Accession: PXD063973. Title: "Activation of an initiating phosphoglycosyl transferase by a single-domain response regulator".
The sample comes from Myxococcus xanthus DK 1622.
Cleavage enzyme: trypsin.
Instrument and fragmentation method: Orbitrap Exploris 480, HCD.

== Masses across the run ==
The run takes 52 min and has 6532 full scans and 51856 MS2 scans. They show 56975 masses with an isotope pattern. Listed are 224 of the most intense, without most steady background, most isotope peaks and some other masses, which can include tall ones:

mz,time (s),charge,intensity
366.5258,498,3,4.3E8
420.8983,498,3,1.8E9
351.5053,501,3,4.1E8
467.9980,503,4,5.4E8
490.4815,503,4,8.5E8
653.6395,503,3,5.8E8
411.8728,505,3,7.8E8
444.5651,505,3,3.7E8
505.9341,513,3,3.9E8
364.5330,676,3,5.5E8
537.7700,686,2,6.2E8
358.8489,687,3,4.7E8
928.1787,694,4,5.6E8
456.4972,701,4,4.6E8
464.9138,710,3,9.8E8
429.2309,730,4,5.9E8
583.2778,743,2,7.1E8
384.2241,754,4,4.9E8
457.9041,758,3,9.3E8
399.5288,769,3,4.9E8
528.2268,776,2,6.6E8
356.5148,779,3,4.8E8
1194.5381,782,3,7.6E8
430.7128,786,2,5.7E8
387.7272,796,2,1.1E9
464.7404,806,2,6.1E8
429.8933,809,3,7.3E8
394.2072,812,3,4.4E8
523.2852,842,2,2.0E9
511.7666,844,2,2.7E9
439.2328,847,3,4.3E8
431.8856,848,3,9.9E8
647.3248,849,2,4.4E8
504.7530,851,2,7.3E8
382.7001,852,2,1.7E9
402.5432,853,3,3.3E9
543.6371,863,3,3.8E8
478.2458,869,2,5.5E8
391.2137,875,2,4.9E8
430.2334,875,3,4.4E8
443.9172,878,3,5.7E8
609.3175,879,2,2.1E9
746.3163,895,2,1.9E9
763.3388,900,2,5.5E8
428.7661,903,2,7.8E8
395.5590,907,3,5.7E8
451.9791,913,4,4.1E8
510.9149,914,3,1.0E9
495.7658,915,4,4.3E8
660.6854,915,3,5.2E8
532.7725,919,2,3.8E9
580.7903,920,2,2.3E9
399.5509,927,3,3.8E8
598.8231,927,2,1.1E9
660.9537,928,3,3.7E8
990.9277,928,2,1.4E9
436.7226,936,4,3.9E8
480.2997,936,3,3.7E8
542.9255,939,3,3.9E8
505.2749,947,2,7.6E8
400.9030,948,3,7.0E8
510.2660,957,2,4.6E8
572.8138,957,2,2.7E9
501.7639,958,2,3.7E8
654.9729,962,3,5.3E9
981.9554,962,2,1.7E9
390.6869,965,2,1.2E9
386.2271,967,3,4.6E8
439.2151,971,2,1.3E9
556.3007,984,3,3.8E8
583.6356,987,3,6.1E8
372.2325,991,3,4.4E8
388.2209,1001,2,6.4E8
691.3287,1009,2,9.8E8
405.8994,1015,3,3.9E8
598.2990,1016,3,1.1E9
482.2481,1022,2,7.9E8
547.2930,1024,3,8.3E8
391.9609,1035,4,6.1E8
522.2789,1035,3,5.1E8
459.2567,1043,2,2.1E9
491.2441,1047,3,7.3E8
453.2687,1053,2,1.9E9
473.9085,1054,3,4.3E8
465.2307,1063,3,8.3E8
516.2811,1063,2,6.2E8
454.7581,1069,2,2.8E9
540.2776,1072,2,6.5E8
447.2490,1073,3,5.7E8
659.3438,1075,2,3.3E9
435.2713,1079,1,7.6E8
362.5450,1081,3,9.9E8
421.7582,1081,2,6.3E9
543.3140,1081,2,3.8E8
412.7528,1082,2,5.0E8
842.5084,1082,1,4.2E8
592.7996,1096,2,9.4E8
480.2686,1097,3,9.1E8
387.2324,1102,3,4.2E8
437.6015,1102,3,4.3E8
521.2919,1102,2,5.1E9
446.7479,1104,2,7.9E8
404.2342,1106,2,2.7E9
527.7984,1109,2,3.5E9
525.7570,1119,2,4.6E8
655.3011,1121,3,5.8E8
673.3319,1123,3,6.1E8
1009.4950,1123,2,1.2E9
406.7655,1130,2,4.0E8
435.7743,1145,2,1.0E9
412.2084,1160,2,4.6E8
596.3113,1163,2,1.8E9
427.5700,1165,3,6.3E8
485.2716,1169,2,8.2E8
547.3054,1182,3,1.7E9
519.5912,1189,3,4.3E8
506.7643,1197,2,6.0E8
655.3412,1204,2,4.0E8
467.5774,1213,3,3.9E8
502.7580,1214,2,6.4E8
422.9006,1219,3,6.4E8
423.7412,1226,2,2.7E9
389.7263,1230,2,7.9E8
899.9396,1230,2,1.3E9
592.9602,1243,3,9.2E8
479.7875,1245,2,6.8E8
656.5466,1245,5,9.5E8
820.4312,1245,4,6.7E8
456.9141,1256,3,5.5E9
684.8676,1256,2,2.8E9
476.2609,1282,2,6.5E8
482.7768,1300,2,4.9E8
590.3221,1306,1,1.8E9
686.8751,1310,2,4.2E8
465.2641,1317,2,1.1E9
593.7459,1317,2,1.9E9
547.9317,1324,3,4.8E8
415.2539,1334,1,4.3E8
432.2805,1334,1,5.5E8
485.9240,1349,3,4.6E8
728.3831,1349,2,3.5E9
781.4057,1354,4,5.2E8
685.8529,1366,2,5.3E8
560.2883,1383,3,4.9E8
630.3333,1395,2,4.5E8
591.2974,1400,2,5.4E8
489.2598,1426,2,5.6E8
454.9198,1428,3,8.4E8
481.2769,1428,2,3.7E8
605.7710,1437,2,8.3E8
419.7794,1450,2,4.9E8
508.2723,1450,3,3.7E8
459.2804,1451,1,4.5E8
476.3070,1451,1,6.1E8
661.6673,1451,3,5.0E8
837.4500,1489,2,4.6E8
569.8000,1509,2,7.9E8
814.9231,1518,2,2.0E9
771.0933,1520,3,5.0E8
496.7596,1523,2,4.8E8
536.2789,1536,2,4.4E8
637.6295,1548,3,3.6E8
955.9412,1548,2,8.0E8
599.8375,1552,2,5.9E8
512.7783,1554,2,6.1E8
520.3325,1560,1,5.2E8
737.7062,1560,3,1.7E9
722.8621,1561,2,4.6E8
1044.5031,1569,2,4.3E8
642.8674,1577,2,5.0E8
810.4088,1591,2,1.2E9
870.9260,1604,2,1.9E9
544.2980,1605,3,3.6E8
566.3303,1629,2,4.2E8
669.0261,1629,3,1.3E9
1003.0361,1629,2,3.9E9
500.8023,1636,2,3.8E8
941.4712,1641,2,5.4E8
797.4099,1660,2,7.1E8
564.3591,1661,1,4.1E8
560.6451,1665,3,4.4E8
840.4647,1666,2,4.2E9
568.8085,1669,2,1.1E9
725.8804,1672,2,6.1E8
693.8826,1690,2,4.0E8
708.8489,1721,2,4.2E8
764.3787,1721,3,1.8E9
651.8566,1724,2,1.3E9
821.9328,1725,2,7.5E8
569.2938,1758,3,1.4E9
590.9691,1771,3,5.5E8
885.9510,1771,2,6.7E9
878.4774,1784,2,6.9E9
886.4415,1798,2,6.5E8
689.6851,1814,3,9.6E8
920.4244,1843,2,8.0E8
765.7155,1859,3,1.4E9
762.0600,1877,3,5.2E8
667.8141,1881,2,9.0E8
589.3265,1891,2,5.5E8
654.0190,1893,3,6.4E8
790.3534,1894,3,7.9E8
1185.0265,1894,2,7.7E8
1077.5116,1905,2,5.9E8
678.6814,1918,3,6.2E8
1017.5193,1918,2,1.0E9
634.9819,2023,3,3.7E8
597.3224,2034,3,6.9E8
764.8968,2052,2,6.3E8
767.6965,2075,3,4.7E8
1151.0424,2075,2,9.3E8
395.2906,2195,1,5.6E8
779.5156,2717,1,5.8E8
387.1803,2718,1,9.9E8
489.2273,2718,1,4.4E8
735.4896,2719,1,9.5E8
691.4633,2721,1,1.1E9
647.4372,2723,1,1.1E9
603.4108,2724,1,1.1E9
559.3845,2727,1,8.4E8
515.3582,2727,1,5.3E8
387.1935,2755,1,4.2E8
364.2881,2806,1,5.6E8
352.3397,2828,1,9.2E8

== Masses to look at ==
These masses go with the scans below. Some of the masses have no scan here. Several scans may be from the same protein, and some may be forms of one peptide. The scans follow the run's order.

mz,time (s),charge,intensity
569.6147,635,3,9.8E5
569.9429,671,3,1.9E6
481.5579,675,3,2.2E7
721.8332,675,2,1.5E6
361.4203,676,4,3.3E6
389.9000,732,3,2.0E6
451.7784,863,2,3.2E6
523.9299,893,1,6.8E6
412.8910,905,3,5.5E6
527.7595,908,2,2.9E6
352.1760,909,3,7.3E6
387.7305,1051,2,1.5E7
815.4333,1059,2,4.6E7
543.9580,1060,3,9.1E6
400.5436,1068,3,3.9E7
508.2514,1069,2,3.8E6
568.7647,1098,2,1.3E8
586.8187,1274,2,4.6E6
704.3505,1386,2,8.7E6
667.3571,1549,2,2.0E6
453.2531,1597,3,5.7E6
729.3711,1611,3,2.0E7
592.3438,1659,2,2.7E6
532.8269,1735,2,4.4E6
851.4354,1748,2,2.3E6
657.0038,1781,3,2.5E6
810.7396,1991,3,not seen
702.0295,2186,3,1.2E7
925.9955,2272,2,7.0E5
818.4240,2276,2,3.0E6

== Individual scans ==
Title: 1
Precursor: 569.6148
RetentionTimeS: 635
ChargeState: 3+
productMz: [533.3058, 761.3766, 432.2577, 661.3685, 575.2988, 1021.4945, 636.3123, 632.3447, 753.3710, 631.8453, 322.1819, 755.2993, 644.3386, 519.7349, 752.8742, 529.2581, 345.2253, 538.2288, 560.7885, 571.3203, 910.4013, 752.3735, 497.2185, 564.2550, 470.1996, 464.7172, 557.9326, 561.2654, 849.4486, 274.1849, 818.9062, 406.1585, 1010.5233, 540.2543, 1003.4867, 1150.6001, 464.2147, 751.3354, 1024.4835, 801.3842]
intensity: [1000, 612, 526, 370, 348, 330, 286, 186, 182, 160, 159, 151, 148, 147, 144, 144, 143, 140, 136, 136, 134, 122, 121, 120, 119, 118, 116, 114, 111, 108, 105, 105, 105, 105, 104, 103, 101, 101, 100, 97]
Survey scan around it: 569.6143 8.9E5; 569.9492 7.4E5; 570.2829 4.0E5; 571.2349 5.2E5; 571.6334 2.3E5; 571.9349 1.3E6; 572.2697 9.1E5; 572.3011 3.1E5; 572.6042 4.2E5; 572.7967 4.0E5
Top candidate: ANGSDIKGDSTQTSLGR - 99%
Protein: Protein ImpD (MXAN_4809, Q1D303)
Peaks accounted for: y6-H2O++ (322.1819) | y3 (345.2253) | y4 (432.2577) | b10-H2O++ (464.2147) | b10-H2O++ 13C (464.7172) | y5 (533.3058) | y11++ (575.2988) | y12++ (631.8453) | y12++ 13C (632.3447) | y6-NH3 (644.3386) | y6 (661.3685) | y15-H2O++ (752.3735) | y15-NH3++ (752.8742) | y15-NH3++ 13C (753.3710) | y15++ (761.3766) | y8 (849.4486) | y10-H2O (1003.4867) | y10 (1021.4945)

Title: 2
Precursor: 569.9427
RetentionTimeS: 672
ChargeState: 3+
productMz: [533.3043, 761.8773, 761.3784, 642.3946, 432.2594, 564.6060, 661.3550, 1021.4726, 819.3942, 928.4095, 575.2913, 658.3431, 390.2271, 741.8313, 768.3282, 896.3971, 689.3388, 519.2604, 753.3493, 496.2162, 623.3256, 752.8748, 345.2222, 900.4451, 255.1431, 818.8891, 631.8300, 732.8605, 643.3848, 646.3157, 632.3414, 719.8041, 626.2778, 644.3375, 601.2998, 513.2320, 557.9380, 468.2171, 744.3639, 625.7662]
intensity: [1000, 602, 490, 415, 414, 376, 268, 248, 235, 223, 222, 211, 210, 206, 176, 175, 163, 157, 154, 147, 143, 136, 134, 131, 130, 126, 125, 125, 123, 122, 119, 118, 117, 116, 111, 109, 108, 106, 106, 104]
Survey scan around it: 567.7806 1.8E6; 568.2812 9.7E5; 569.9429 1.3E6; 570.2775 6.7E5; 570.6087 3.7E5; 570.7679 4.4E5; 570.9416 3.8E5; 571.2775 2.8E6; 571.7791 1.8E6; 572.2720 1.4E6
Compared with scan 1, the neutral mass is about 0.98 Da heavier. Shared peaks include scan 1's y3, y4, y5, y6, y10, y11++, y12++ and y15++.
Top candidate: AN(deam)GSDIKGDSTQTSLGR - 98%
Protein: Protein ImpD (MXAN_4809, Q1D303)
Peaks accounted for: y3 (345.2222) | y4 (432.2594) | y5 (533.3043) | y11++ (575.2913) | y12-NH3++ (623.3256) | y12++ (631.8300) | y6-NH3 (644.3375) | y6 (661.3550) | y13++ (689.3388) | y14++ (732.8605) | b8 (744.3639) | y15-NH3++ (752.8748) | y15++ (761.3784) | y15++ 13C (761.8773) | y16++ (818.8891) | y16++ 13C (819.3942) | b10-H2O (928.4095) | y10 (1021.4726)

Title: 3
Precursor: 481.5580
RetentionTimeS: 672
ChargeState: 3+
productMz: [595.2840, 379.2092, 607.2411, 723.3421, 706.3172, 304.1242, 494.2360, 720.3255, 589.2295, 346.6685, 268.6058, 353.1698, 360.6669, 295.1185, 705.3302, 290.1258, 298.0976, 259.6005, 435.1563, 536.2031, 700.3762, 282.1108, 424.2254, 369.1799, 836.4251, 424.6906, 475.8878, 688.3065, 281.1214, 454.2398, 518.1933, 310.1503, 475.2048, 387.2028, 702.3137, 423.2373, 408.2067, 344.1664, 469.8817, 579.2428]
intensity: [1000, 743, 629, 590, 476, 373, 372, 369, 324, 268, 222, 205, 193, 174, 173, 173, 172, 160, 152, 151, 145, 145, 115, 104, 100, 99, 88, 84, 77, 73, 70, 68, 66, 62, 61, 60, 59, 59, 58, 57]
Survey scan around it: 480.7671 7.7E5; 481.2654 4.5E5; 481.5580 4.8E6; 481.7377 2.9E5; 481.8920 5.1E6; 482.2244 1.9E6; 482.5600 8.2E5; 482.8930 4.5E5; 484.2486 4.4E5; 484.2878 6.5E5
Top candidate: FM(ox)LPEDVESGFR - 60%; else something else - 40%
Protein: Acetyltransferase, GNAT family (MXAN_2367, Q1D9T6), if the peptide is right
Peaks accounted for: y3 (379.2092) | parent-NH3+++ (475.8878) | y5 (595.2840)

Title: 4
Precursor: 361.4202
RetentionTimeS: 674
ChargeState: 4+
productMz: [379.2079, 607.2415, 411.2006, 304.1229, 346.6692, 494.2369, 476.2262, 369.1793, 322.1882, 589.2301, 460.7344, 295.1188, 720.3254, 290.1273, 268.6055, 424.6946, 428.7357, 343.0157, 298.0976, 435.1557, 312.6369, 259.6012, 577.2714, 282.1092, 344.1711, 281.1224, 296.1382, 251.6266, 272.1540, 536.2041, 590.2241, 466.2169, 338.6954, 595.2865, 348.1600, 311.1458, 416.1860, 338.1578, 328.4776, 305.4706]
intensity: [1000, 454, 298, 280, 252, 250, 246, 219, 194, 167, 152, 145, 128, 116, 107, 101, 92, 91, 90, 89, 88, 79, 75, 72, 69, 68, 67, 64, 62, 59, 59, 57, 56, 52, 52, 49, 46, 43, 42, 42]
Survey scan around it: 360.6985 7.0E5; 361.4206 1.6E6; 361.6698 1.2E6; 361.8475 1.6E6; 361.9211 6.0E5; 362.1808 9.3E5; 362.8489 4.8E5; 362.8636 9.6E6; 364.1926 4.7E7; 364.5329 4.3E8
Top candidate: FM(ox)LPEDVESGFR - 90%
Protein: Acetyltransferase, GNAT family (MXAN_2367, Q1D9T6)
Peaks accounted for: y2 (322.1882) | y3 (379.2079) | y5-H2O (577.2714) | y5 (595.2865)

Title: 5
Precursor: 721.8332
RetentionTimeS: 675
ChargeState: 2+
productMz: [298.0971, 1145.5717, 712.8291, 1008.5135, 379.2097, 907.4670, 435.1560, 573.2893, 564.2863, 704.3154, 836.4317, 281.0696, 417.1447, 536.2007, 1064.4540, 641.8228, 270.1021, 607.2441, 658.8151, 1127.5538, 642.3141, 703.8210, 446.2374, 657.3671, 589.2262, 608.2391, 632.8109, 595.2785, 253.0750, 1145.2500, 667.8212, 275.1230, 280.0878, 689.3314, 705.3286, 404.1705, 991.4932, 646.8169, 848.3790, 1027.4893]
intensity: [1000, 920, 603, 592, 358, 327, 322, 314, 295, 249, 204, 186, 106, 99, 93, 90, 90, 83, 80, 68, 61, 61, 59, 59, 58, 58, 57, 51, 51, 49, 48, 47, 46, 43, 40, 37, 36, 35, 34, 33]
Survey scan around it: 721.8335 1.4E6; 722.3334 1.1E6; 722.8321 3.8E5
Top candidate: FM(ox)LPEDVESGFR - 60%; else something else - 40%
Protein: Acetyltransferase, GNAT family (MXAN_2367, Q1D9T6), if the peptide is right
Peaks accounted for: y3 (379.2097) | y5 (595.2785) | parent-H2O++ (712.8291) | b7 (848.3790) | b9 (1064.4540)

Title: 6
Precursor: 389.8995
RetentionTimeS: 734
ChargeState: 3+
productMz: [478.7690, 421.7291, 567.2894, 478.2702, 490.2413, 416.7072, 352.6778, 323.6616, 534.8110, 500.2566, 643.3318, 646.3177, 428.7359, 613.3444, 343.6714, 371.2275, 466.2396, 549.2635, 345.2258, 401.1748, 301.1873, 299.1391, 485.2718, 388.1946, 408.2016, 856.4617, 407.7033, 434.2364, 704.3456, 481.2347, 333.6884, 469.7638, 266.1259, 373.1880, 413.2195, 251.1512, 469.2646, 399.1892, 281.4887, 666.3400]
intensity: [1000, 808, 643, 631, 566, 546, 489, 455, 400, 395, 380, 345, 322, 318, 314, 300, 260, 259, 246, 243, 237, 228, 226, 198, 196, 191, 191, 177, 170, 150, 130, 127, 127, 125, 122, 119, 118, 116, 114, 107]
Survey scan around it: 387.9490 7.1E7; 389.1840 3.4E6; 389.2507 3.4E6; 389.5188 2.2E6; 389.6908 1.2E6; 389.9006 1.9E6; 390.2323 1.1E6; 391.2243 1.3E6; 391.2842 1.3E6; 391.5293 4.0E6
Top candidate: VLVDKLSHTR - 99%
Protein: Vitamin B12-dependent ribonucleotide reductase (MXAN_2925, Q1D887)
Peaks accounted for: y6++ (371.2275) | y3 (413.2195) | y7++ (428.7359) | y8-H2O++ (469.2646) | y8-H2O++ 13C (469.7638) | y8++ (478.2702) | y4 (500.2566) | y9++ (534.8110) | y5 (613.3444) | y7 (856.4617)

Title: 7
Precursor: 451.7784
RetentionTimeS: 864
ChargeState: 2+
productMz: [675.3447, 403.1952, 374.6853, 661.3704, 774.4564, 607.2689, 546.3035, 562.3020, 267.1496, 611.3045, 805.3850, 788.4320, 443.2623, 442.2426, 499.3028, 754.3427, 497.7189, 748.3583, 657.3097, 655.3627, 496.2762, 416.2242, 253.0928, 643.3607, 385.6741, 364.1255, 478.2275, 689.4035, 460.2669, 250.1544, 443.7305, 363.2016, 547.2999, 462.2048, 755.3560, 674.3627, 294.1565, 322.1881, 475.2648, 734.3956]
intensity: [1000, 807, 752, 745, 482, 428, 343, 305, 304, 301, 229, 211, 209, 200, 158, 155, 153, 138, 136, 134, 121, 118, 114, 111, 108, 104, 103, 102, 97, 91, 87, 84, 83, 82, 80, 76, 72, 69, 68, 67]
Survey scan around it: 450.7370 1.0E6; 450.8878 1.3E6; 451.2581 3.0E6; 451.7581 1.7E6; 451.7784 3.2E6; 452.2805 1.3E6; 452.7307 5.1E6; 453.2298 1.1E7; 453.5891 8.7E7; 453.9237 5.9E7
Top candidate: KLVGGGMLK - 99%
Protein: Vitamin B12-dependent ribonucleotide reductase (MXAN_2925, Q1D887)
Peaks accounted for: parent-NH3++ (443.2623) | y6 (562.3020) | b7 (643.3607) | y7 (661.3704) | y8 (774.4564)

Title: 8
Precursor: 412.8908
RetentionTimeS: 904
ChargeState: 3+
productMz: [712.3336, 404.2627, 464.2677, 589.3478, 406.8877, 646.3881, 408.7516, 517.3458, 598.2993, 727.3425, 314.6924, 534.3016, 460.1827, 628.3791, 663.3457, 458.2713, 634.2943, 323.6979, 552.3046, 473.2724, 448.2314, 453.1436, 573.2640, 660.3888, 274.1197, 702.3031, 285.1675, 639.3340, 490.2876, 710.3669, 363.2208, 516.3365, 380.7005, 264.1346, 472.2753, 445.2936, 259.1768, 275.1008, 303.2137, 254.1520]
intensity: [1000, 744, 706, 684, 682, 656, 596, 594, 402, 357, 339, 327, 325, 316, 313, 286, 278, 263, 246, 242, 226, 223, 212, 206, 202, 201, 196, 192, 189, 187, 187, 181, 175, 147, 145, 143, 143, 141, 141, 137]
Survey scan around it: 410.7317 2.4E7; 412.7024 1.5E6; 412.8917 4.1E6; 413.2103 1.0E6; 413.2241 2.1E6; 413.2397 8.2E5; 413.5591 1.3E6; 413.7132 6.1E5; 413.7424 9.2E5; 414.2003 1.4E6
Top candidate: QYEGIEITKR - 99%
Protein: Protein ImpD (MXAN_4809, Q1D303)
Peaks accounted for: y4++ (259.1768) | a2 (264.1346) | b2-H2O (274.1197) | b2-NH3 (275.1008) | y2 (303.2137) | y5-H2O++ (314.6924) | y5++ (323.6979) | y3 (404.2627) | parent-H2O+++ (406.8877) | y7++ (408.7516) | b4-H2O (460.1827) | y8-H2O++ (464.2677) | EITK internal (472.2753) | y8++ (473.2724) | y4 (517.3458) | b5-H2O (573.2640) | y5-H2O (628.3791) | y5 (646.3881) | b6-H2O (702.3031)

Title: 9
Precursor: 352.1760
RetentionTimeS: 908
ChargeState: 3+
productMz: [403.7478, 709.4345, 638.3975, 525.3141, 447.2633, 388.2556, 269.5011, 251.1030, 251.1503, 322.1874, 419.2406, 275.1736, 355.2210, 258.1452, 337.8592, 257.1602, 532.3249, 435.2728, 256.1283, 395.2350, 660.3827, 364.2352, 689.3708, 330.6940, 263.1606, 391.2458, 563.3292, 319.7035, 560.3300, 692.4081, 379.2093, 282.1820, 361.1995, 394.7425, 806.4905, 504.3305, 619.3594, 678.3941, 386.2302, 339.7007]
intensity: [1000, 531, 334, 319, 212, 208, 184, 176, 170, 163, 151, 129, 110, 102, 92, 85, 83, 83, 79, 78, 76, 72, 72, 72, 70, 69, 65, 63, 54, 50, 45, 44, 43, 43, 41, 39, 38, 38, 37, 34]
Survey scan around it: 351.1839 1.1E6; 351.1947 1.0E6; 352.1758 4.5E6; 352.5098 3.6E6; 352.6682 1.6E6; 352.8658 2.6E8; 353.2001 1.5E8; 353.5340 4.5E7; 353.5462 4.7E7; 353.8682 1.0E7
Top candidate: AYMEAWKR - 90%
Protein: Vitamin B12-dependent ribonucleotide reductase (MXAN_2925, Q1D887)
Peaks accounted for: y4 (560.3300) | y5 (689.3708)
Probably co-isolated: YSPALHLQK, charge 3, m/z 352.87; its peaks: b2 (251.1030) | y2 (275.1736) | y3 (388.2556) | y4 (525.3141) | y5 (638.3975) | y6 (709.4345) | y7 (806.4905)

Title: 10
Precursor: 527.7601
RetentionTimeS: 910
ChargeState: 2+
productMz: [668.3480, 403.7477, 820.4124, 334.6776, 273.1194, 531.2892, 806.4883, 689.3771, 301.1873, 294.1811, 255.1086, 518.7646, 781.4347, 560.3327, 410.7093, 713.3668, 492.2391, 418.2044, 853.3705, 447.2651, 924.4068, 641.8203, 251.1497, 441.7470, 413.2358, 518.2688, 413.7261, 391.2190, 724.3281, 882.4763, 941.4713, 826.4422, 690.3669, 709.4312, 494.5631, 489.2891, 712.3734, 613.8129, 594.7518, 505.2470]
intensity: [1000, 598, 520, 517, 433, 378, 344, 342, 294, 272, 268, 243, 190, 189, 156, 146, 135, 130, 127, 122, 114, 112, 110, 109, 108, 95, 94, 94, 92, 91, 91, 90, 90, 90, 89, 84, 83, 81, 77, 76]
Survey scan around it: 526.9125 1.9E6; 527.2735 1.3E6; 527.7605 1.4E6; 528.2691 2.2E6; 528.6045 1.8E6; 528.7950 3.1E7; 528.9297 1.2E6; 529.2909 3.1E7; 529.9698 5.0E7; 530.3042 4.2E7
Top candidate: AYMEAWKR - 99%
Protein: Vitamin B12-dependent ribonucleotide reductase (MXAN_2925, Q1D887)
Peaks accounted for: y6++ (410.7093) | y3 (489.2891) | y7++ (492.2391) | parent-H2O++ (518.7646) | y4 (560.3327) | y5 (689.3771) | y6 (820.4124)

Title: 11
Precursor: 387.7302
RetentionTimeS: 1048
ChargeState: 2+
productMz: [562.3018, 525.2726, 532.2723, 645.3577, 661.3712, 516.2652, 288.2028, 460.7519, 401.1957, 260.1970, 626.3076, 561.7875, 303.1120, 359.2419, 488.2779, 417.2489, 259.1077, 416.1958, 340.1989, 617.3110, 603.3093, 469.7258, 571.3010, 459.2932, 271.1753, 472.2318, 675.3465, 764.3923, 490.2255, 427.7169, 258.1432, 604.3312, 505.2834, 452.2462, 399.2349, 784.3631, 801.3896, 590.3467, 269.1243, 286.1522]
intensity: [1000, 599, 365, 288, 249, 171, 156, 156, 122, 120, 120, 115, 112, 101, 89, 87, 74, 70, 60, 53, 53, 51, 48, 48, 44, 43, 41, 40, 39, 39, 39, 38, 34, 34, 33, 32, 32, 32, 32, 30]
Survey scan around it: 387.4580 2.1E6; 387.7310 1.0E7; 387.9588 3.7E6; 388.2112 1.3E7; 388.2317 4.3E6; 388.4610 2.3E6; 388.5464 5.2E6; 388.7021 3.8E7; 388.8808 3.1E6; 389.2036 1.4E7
Top candidate: LVGGGMLK - 98%
Protein: Vitamin B12-dependent ribonucleotide reductase (MXAN_2925, Q1D887)
Peaks accounted for: y2 (260.1970) | GGGM internal (303.1120) | y5 (505.2834) | y6 (562.3018) | y7 (661.3712)

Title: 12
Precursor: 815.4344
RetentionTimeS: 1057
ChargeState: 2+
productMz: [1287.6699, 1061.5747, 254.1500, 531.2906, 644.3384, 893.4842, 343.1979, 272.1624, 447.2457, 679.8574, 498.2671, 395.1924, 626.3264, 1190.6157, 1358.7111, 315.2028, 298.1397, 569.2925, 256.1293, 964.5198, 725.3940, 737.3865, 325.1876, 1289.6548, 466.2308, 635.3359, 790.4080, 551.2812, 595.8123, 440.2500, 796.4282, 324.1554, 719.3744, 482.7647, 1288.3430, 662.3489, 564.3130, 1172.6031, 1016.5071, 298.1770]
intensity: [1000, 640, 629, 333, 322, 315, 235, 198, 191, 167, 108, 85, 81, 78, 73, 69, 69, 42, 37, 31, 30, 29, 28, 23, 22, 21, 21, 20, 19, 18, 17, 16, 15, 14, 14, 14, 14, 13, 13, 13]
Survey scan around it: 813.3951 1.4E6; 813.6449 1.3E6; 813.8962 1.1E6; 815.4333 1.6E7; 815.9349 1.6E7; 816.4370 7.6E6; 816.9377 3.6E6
Top candidate: ATVAPEPAPAVQPEPR - 99%
Protein: Vitamin B12-dependent ribonucleotide reductase (MXAN_2925, Q1D887)
Peaks accounted for: b3-H2O (254.1500) | b3 (272.1624) | APE internal (298.1397) | a4 (315.2028) | PEP internal (324.1554) | b4-H2O (325.1876) | b4 (343.1979) | APEP internal (395.1924) | b5 (440.2500) | y8++ (447.2457) | y9++ (482.7647) | y4 (498.2671) | y10++ (531.2906) | b6-H2O (551.2812) | PAPAVQ internal (564.3130) | b6 (569.2925) | y11++ (595.8123) | y5 (626.3264) | y12-H2O++ (635.3359) | y12++ (644.3384) | y13++ (679.8574) | b8-H2O (719.3744) | y6 (725.3940) | b8 (737.3865) | y7 (796.4282) | y8 (893.4842) | y9 (964.5198) | y10 (1061.5747) | y11-H2O (1172.6031) | y11 (1190.6157) | y12 (1287.6699)

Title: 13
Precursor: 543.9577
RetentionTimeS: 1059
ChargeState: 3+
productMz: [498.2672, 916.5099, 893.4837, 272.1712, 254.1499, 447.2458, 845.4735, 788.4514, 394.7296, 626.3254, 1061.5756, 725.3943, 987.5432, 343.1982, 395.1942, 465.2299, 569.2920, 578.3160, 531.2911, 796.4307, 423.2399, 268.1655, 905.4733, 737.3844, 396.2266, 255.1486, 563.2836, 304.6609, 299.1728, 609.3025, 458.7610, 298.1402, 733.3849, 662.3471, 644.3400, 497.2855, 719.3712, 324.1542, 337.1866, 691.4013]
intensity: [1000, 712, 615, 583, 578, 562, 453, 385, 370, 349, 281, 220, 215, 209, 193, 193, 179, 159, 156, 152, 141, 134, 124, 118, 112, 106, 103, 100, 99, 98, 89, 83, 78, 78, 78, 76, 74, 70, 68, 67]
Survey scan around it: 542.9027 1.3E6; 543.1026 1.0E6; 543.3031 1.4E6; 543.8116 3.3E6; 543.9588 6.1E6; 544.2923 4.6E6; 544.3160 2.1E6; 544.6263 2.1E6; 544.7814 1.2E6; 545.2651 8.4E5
The same neutral mass as scan 12, in a different charge state and at about the same time. Shared peaks include scan 12's y5, y6, y7, y8, y8++, y10, y10++ and y12++.
Top candidate: ATVAPEPAPAVQPEPR - 99%
Protein: Vitamin B12-dependent ribonucleotide reductase (MXAN_2925, Q1D887)
Peaks accounted for: b3-H2O (254.1499) | y2-NH3 (255.1486) | VAP internal (268.1655) | y2 (272.1712) | APE internal (298.1402) | y5-H2O++ (304.6609) | PEP internal (324.1542) | PAPA internal (337.1866) | b4 (343.1982) | APEP internal (395.1942) | y8++ (447.2458) | y4 (498.2672) | y10++ (531.2911) | PEPAPA internal (563.2836) | b6 (569.2920) | y5-NH3 (609.3025) | y5 (626.3254) | y12++ (644.3400) | b8-H2O (719.3712) | y6 (725.3943) | b8 (737.3844) | y7 (796.4307) | y8 (893.4837) | b10 (905.4733) | y10 (1061.5756)
Probably co-isolated: VAAGPLLSSSGK, charge 2, m/z 543.81; its peaks: b4 (299.1728) | b5 (396.2266) | y5 (465.2299) | y6 (578.3160) | y7 (691.4013) | y8 (788.4514) | y9 (845.4735) | y10 (916.5099) | y11 (987.5432)

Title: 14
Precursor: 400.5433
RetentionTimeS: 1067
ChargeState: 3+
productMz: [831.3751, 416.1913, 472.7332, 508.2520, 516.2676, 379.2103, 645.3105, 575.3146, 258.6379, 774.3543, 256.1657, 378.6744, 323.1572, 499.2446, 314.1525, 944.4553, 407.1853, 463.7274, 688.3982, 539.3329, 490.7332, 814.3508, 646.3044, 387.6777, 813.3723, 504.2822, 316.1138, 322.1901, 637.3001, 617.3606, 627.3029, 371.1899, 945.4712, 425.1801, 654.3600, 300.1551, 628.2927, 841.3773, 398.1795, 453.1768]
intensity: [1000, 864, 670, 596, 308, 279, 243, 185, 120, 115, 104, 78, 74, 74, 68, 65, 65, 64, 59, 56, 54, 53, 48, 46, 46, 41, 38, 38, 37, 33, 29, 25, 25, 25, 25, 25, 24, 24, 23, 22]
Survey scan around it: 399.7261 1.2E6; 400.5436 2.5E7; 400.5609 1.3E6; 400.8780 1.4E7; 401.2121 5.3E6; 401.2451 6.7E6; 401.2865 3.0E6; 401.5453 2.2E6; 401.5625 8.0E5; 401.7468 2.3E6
Top candidate: ALALGEEHGFR - 99%
Protein: Vitamin B12-dependent ribonucleotide reductase (MXAN_2925, Q1D887)
Peaks accounted for: b3 (256.1657) | y4++ (258.6379) | LGE internal (300.1551) | y5-H2O++ (314.1525) | GEE internal (316.1138) | y2 (322.1901) | y5++ (323.1572) | ALGE internal (371.1899) | y6-H2O++ (378.6744) | y3 (379.2103) | y6++ (387.6777) | y7-H2O++ (407.1853) | y7++ (416.1913) | GEEH internal (453.1768) | y8-H2O++ (463.7274) | y8++ (472.7332) | y4-NH3 (499.2446) | y9++ (508.2520) | y4 (516.2676) | y5-H2O (627.3029) | y5 (645.3105) | y6 (774.3543) | y7-H2O (813.3723) | y7-NH3 (814.3508) | y7 (831.3751) | y8 (944.4553)

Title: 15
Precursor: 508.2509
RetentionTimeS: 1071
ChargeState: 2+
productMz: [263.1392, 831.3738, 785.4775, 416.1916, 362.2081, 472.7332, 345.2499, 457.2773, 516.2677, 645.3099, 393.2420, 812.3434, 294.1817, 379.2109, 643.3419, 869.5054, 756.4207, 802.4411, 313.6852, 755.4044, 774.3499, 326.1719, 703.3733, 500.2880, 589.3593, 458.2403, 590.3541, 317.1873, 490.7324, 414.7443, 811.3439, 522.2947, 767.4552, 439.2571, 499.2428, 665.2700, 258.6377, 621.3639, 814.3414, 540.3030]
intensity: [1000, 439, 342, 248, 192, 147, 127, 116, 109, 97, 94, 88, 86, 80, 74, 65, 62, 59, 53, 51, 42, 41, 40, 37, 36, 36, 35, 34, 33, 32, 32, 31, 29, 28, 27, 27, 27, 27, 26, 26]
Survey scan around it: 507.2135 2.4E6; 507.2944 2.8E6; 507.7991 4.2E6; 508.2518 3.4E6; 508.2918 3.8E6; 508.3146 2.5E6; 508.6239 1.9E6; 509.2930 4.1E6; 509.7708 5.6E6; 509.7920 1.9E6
Compared with scan 14, the neutral mass is about 184.12 Da lighter. The two peak together, so the shorter may have broken off the longer in the ion source. The peaks in common include that scan's y3, y4, y4++, y5, y6, y7, y7++ and y8++.
Top candidate: ALGEEHGFR - 99%
Protein: Vitamin B12-dependent ribonucleotide reductase (MXAN_2925, Q1D887)
Peaks accounted for: y4++ (258.6377) | y3 (379.2109) | y7++ (416.1916) | y8++ (472.7332) | parent-H2O++ (499.2428) | y4 (516.2677) | y5 (645.3099) | y6 (774.3499) | y7-NH3 (814.3414) | y7 (831.3738)

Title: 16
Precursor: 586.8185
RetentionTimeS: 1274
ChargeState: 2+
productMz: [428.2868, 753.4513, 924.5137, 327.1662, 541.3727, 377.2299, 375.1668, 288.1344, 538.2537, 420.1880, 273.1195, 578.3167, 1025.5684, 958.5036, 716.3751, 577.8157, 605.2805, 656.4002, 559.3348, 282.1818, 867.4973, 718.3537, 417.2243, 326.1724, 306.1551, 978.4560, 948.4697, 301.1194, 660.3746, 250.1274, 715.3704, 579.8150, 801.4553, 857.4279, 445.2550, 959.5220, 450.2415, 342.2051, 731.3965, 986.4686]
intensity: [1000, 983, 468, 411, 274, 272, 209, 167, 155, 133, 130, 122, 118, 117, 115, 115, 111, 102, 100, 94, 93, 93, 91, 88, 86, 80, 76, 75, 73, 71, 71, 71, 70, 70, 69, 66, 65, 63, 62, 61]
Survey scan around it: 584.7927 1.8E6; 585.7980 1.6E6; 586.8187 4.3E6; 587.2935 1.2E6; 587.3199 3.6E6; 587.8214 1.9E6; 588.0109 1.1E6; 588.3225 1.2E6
Top candidate: FTGNPDIPIAK - 99%
Protein: Vitamin B12-dependent ribonucleotide reductase (MXAN_2925, Q1D887)
Peaks accounted for: TGN internal (273.1195) | PIA internal (282.1818) | b3-H2O (288.1344) | PDI internal (326.1724) | y7++ (377.2299) | b4 (420.1880) | y4 (428.2868) | y5 (541.3727) | parent-H2O++ (577.8157) | parent-H2O++ 13C (578.3167) | y6 (656.4002) | y7 (753.4513) | y8 (867.4973) | y9 (924.5137) | y10 (1025.5684)

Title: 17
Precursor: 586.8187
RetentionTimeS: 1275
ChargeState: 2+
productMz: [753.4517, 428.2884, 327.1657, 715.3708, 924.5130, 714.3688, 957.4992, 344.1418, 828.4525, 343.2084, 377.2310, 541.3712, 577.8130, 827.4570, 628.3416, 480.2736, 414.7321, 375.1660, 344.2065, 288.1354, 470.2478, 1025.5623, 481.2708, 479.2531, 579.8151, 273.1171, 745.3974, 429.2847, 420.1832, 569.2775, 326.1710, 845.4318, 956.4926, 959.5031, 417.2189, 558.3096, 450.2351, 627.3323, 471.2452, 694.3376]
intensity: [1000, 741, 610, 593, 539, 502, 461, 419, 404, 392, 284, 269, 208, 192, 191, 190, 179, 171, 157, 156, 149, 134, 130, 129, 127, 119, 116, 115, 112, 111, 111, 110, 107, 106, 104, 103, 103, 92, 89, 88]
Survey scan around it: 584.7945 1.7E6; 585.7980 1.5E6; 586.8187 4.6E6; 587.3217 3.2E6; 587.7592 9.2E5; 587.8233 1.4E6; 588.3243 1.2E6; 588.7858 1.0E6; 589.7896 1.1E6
The same precursor as scan 16 and at about the same time. The peaks in common include scan 16's b4, y4, y5, y7, y7++, y9 and y10.
Top candidate: FTGNPDIPIAK - 99%
Protein: Vitamin B12-dependent ribonucleotide reductase (MXAN_2925, Q1D887)
Peaks accounted for: TGN internal (273.1171) | b3-H2O (288.1354) | PDI internal (326.1710) | y7++ (377.2310) | b4 (420.1832) | y4 (428.2884) | y5 (541.3712) | parent-H2O++ (577.8130) | y7 (753.4517) | y9 (924.5130) | y10 (1025.5623)

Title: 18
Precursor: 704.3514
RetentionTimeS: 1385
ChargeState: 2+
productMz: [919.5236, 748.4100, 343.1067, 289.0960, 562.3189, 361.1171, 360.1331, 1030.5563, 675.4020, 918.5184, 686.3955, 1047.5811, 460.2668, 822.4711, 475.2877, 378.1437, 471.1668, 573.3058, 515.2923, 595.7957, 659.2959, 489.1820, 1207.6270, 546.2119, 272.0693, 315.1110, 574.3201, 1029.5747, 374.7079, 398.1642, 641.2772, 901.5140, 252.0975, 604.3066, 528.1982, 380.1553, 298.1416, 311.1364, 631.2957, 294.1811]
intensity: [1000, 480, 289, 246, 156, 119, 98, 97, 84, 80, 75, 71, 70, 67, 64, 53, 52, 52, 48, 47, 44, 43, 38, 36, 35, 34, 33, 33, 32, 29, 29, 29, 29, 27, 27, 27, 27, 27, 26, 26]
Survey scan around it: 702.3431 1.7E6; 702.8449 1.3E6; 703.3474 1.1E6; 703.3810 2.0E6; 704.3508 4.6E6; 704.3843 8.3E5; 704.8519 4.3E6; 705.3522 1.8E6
Top candidate: EAC(cam)QPFLSGAISK - 99%
Protein: Vitamin B12-dependent ribonucleotide reductase (MXAN_2925, Q1D887)
Peaks accounted for: C(cam)Q internal (289.0960) | b3-H2O (343.1067) | AC(cam)Q internal (360.1331) | b3 (361.1171) | y9++ (460.2668) | b4-H2O (471.1668) | y5 (475.2877) | y10-H2O++ (515.2923) | y6 (562.3189) | PFLSGA internal (573.3058) | y11-NH3++ (595.7957) | y11++ (604.3066) | y7 (675.4020) | y8 (822.4711) | y9-H2O (901.5140) | y9 (919.5236) | y10-H2O (1029.5747) | y10-NH3 (1030.5563) | y10 (1047.5811)

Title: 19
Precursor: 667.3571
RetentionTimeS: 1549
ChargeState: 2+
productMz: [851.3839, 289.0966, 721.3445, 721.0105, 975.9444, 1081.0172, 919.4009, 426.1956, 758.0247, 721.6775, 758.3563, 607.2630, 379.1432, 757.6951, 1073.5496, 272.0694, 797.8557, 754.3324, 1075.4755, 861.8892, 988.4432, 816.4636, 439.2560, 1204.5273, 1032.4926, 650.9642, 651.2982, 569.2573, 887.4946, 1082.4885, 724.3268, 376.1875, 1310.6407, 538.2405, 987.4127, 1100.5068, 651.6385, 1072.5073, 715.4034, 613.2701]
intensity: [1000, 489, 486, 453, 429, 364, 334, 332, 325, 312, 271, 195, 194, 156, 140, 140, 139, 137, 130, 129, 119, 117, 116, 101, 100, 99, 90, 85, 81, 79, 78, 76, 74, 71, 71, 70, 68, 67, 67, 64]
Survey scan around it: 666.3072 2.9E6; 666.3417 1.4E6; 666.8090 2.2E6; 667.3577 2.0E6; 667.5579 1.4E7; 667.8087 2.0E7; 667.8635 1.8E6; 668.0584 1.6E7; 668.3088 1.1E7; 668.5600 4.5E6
Top candidate: LFDAATGALVAER - 90%
Protein: WD domain G-beta repeat protein (MXAN_0752, Q1DEA5)
Peaks accounted for: b3 (376.1875) | y7 (715.4034) | y8 (816.4636) | y9 (887.4946) | y11 (1073.5496)
Probably co-isolated: AFC(cam)QPIIDQFDKESHPFNC(cam)SAR, charge 4, m/z 667.56; its peaks: b3 (379.1432) | y5 (607.2630) | y6 (754.3324) | y7 (851.3839) | y8 (988.4432) | y9 (1075.4755)

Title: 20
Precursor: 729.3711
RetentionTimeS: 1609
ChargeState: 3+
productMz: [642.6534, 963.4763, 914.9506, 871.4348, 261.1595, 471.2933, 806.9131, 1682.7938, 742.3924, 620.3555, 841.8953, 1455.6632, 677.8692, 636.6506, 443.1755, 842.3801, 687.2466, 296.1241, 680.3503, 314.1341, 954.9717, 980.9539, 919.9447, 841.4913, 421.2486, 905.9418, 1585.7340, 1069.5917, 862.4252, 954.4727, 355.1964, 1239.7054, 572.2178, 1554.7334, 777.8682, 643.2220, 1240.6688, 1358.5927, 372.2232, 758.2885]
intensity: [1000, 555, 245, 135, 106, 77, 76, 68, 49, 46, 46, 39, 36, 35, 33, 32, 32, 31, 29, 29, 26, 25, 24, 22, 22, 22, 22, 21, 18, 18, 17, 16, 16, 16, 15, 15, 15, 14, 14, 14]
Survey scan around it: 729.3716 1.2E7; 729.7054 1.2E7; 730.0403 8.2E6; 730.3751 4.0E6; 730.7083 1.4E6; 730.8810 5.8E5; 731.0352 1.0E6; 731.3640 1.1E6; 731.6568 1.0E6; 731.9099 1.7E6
Top candidate: FLPSEEEDAVLDRVDVQPK - 99%
Protein: Vitamin B12-dependent ribonucleotide reductase (MXAN_2925, Q1D887)
Peaks accounted for: b2 (261.1595) | PSE-H2O internal (296.1241) | PSE internal (314.1341) | y3-NH3 (355.1964) | y3 (372.2232) | y7++ (421.2486) | PSEE internal (443.1755) | y4 (471.2933) | PSEEE internal (572.2178) | y11++ (620.3555) | y17+++ (642.6534) | y12++ (677.8692) | y18+++ (680.3503) | PSEEED internal (687.2466) | y13++ (742.3924) | y14++ (806.9131) | y7 (841.4913) | y15-H2O++ (862.4252) | y15++ (871.4348) | y16-H2O++ (905.9418) | y16++ (914.9506) | y17-H2O++ (954.4727) | y17-NH3++ (954.9717) | y17++ (963.4763) | y9 (1069.5917) | y11 (1239.7054)

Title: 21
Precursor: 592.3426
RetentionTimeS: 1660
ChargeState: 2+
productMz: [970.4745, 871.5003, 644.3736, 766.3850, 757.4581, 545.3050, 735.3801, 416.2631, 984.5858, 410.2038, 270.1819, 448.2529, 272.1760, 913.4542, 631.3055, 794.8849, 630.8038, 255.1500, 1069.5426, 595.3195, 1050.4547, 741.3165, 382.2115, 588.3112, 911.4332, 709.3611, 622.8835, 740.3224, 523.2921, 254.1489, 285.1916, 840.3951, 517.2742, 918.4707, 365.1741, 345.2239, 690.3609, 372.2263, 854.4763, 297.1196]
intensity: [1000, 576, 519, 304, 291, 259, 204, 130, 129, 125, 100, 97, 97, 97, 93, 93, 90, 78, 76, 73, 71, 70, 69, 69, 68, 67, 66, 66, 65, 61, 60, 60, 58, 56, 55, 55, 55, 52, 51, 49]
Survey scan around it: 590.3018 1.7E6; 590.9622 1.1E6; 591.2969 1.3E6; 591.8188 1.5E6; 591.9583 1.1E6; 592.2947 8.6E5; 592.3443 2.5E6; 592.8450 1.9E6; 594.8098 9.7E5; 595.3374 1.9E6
Top candidate: GAALNLVEAGLR - 99%
Protein: Semialdehyde dehydrogenase family protein (MXAN_2560, Q1D994)
Peaks accounted for: y3 (345.2239) | b5-NH3 (410.2038) | y4 (416.2631) | b6-NH3 (523.2921) | y5 (545.3050) | y6 (644.3736) | y7 (757.4581) | y8-NH3 (854.4763) | y8 (871.5003) | y9 (984.5858)

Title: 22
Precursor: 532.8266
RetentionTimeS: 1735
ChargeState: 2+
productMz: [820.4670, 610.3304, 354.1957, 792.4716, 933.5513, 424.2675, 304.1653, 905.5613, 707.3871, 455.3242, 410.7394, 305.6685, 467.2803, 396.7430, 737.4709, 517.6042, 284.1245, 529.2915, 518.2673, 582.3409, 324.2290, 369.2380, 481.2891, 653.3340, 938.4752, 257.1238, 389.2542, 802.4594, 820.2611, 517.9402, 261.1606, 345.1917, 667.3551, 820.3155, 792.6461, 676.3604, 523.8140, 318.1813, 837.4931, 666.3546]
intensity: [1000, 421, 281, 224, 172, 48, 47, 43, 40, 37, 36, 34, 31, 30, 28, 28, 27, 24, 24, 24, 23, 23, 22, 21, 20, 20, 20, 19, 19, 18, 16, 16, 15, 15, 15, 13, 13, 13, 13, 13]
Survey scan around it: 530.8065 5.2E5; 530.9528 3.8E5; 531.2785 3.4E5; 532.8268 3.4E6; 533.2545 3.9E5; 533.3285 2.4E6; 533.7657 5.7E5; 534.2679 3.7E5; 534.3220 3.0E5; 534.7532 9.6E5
Top candidate: unassigned

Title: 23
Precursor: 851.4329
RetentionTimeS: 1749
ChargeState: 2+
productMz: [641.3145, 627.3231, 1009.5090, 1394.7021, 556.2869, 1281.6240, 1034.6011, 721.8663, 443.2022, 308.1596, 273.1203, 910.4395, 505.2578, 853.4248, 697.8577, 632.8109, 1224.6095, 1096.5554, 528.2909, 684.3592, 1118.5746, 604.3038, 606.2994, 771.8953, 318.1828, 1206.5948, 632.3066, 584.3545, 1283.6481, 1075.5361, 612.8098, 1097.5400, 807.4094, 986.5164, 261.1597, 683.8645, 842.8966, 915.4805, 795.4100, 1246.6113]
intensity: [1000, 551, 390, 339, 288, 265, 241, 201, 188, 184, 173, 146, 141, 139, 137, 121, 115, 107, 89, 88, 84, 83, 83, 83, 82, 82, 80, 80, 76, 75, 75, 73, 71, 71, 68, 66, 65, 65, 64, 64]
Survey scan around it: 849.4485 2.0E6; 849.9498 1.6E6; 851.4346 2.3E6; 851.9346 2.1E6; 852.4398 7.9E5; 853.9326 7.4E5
Top candidate: AAYHIAPEGVSQGLFAA - 99%
Protein: Vitamin B12-dependent ribonucleotide reductase (MXAN_2925, Q1D887)
Peaks accounted for: LF internal (261.1597) | SQG internal (273.1203) | y3 (308.1596) | GLF internal (318.1828) | b4 (443.2022) | b10++ (505.2578) | a5 (528.2909) | b5 (556.2869) | b12++ (612.8098) | b6 (627.3231) | b13-H2O++ (632.3066) | b13-H2O++ 13C (632.8109) | b13++ (641.3145) | b14++ (697.8577) | y16-NH3++ (807.4094) | b8 (853.4248) | b9 (910.4395) | b10 (1009.5090) | y11 (1075.5361) | b12-H2O (1206.5948) | b12 (1224.6095) | b13 (1281.6240) | b14 (1394.7021)

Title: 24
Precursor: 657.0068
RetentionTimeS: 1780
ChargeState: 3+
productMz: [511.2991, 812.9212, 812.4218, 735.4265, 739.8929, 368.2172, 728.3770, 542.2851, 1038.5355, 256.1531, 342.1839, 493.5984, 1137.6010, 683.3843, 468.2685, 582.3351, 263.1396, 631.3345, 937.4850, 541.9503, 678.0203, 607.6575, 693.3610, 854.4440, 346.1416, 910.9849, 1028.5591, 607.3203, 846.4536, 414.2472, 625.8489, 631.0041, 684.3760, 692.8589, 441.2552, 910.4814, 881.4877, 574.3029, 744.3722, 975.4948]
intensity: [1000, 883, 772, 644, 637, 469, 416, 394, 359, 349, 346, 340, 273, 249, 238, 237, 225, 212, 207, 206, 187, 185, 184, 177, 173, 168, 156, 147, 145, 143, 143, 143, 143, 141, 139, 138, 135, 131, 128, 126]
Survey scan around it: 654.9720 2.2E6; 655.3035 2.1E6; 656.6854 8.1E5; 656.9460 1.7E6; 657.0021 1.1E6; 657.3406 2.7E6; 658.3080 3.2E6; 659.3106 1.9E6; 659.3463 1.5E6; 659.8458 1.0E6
Top candidate: VYPMPMLVTSDPAVHVGR - 90%
Protein: Semialdehyde dehydrogenase family protein (MXAN_2560, Q1D994)
Peaks accounted for: b2 (263.1396) | b3-H2O (342.1839) | y7++ (368.2172) | PMLV internal (441.2552) | y4 (468.2685) | y12++ (625.8489) | y7 (735.4265) | y14++ (739.8929) | y9 (937.4850) | y10 (1038.5355) | y11 (1137.6010)

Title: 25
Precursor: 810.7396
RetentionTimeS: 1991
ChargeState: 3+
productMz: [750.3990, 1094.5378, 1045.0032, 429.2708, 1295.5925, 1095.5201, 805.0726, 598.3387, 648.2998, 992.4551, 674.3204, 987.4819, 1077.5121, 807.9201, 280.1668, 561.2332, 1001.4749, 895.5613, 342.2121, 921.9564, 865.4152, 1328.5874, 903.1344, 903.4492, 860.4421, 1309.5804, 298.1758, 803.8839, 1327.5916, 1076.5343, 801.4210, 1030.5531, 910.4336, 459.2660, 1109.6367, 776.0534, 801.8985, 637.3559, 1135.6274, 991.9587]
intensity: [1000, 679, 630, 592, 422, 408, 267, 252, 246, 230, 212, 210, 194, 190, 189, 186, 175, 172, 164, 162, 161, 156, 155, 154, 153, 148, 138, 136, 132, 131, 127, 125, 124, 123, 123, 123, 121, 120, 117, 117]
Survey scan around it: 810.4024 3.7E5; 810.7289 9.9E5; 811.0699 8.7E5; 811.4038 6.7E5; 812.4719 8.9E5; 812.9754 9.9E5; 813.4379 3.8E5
Top candidate: GHLGPVTALAFAPDGTLYSGGWDK - 60%; else something else - 40%
Protein: WD domain G-beta repeat protein (MXAN_0752, Q1DEA5), if the peptide is right
Peaks accounted for: b10++ (459.2660) | y12++ (648.2998) | parent-NH3+++ (805.0726) | b12 (1135.6274) | y12 (1295.5925)

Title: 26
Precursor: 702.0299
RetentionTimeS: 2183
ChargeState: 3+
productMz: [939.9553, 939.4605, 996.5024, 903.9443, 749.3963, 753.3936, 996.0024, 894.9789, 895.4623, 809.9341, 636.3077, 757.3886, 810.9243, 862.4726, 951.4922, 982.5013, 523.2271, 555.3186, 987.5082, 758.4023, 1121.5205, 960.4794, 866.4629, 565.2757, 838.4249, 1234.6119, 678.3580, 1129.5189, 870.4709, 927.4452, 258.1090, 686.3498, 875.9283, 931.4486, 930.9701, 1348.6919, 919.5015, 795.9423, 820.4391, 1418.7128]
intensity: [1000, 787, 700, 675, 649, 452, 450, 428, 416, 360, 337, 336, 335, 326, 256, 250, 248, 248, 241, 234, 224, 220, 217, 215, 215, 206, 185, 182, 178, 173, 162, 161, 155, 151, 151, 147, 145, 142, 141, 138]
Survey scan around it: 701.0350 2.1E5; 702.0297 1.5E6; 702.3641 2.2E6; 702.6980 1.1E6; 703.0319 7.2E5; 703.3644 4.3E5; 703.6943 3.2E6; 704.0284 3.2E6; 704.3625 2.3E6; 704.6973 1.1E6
Top candidate: no confident match

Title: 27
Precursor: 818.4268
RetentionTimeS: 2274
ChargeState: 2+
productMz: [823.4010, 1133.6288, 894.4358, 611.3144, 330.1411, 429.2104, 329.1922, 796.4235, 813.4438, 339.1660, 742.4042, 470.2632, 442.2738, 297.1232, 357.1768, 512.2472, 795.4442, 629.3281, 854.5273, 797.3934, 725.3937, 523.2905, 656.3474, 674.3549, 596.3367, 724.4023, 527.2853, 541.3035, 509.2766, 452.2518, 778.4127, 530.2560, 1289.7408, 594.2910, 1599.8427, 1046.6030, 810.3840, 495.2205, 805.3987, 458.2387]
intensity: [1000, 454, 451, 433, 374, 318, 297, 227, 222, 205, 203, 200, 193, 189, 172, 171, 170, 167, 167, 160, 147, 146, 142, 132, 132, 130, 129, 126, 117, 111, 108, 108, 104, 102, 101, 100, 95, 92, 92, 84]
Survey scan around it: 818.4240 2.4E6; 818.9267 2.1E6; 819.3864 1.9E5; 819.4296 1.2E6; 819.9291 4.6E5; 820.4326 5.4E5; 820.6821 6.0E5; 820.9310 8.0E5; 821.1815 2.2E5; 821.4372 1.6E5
Top candidate: NSQVTVLAPTGTIGFM - 90%
Protein: Vitamin B12-dependent ribonucleotide reductase (MXAN_2925, Q1D887)
Peaks accounted for: y2 (297.1232) | b3 (330.1411) | PTGT internal (357.1768) | b4 (429.2104) | PTGTI internal (470.2632) | b5-H2O (512.2472) | PTGTIG internal (527.2853) | b5 (530.2560) | b6-H2O (611.3144) | b6 (629.3281) | b7-H2O (724.4023) | b7-NH3 (725.3937) | b7 (742.4042) | b8-H2O (795.4442) | b8-NH3 (796.4235) | y8-H2O (805.3987) | b8 (813.4438) | y8 (823.4010) | y9 (894.4358)

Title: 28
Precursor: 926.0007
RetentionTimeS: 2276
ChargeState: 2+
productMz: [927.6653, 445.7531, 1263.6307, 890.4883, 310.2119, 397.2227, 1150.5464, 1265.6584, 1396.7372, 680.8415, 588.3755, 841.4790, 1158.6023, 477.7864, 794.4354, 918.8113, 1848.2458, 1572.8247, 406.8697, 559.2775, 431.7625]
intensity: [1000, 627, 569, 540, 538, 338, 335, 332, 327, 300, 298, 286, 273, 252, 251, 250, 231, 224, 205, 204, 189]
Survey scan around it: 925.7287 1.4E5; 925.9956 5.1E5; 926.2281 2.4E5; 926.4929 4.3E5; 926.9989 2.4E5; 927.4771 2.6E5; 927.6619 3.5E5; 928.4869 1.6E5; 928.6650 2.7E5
Top candidate: TLKNEYGTQDIPIVLF - 90%
Protein: Response regulator (MXAN_5688, Q1D0J7)
Peaks accounted for: PIV internal (310.2119) | y5 (588.3755) | b12++ (680.8415) | b10 (1150.5464) | b11 (1263.6307) | y11 (1265.6584) | b14 (1572.8247)

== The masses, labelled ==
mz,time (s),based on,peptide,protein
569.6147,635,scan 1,ANGSDIKGDSTQTSLGR,Protein ImpD (Q1D303)
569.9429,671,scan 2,AN(deam)GSDIKGDSTQTSLGR,Protein ImpD (Q1D303)
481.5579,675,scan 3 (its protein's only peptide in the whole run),FM(ox)LPEDVESGFR (uncertain),"Acetyltransferase, GNAT family (Q1D9T6), if the peptide is right (rests on one peptide)"
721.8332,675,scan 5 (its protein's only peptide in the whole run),FM(ox)LPEDVESGFR (uncertain),"Acetyltransferase, GNAT family (Q1D9T6), if the peptide is right (rests on one peptide)"
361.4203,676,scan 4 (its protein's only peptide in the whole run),FM(ox)LPEDVESGFR,"Acetyltransferase, GNAT family (Q1D9T6) (rests on one peptide)"
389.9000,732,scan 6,VLVDKLSHTR,Vitamin B12-dependent ribonucleotide reductase (Q1D887)
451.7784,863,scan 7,KLVGGGMLK,Vitamin B12-dependent ribonucleotide reductase (Q1D887)
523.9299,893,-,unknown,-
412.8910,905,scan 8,QYEGIEITKR,Protein ImpD (Q1D303)
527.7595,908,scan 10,AYMEAWKR,Vitamin B12-dependent ribonucleotide reductase (Q1D887)
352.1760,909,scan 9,AYMEAWKR,Vitamin B12-dependent ribonucleotide reductase (Q1D887)
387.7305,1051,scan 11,LVGGGMLK,Vitamin B12-dependent ribonucleotide reductase (Q1D887)
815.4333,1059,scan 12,ATVAPEPAPAVQPEPR,Vitamin B12-dependent ribonucleotide reductase (Q1D887)
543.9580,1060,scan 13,ATVAPEPAPAVQPEPR,Vitamin B12-dependent ribonucleotide reductase (Q1D887)
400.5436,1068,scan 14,ALALGEEHGFR,Vitamin B12-dependent ribonucleotide reductase (Q1D887)
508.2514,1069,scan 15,ALGEEHGFR,Vitamin B12-dependent ribonucleotide reductase (Q1D887)
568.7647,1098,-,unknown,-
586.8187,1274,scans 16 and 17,FTGNPDIPIAK,Vitamin B12-dependent ribonucleotide reductase (Q1D887)
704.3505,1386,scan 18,EAC(cam)QPFLSGAISK,Vitamin B12-dependent ribonucleotide reductase (Q1D887)
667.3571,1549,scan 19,LFDAATGALVAER,WD domain G-beta repeat protein (Q1DEA5)
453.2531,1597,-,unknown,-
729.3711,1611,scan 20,FLPSEEEDAVLDRVDVQPK,Vitamin B12-dependent ribonucleotide reductase (Q1D887)
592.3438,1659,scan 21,GAALNLVEAGLR,Semialdehyde dehydrogenase family protein (Q1D994)
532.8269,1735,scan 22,unknown,-
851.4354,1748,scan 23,AAYHIAPEGVSQGLFAA,Vitamin B12-dependent ribonucleotide reductase (Q1D887)
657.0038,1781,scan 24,VYPMPMLVTSDPAVHVGR,Semialdehyde dehydrogenase family protein (Q1D994)
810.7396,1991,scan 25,GHLGPVTALAFAPDGTLYSGGWDK (uncertain),"WD domain G-beta repeat protein (Q1DEA5), if the peptide is right"
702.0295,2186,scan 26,unknown,-
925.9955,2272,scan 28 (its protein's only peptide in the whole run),TLKNEYGTQDIPIVLF,Response regulator (Q1D0J7) (rests on one peptide)
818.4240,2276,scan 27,NSQVTVLAPTGTIGFM,Vitamin B12-dependent ribonucleotide reductase (Q1D887)

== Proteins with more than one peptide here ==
- Scans 1, 2 and 8: 2 peptides of Protein ImpD (MXAN_4809, Q1D303). These scans cover residues 11-27 and 56-65 of its 163 residues.
- Scans 6, 7, 9, 10, 11, 12, 13, 14, 15, 16, 17, 18, 20, 23 and 27: 12 peptides of Vitamin B12-dependent ribonucleotide reductase (MXAN_2925, Q1D887). These scans cover residues 511-527, 535-561, 580-588, 658-670, 686-693, 726-741, 814-823, 829-839 and 853-871 of its 930 residues.
- Scans 21 and 24: 2 peptides of Semialdehyde dehydrogenase family protein (MXAN_2560, Q1D994). These scans cover residues 287-304 and 327-338 of its 344 residues.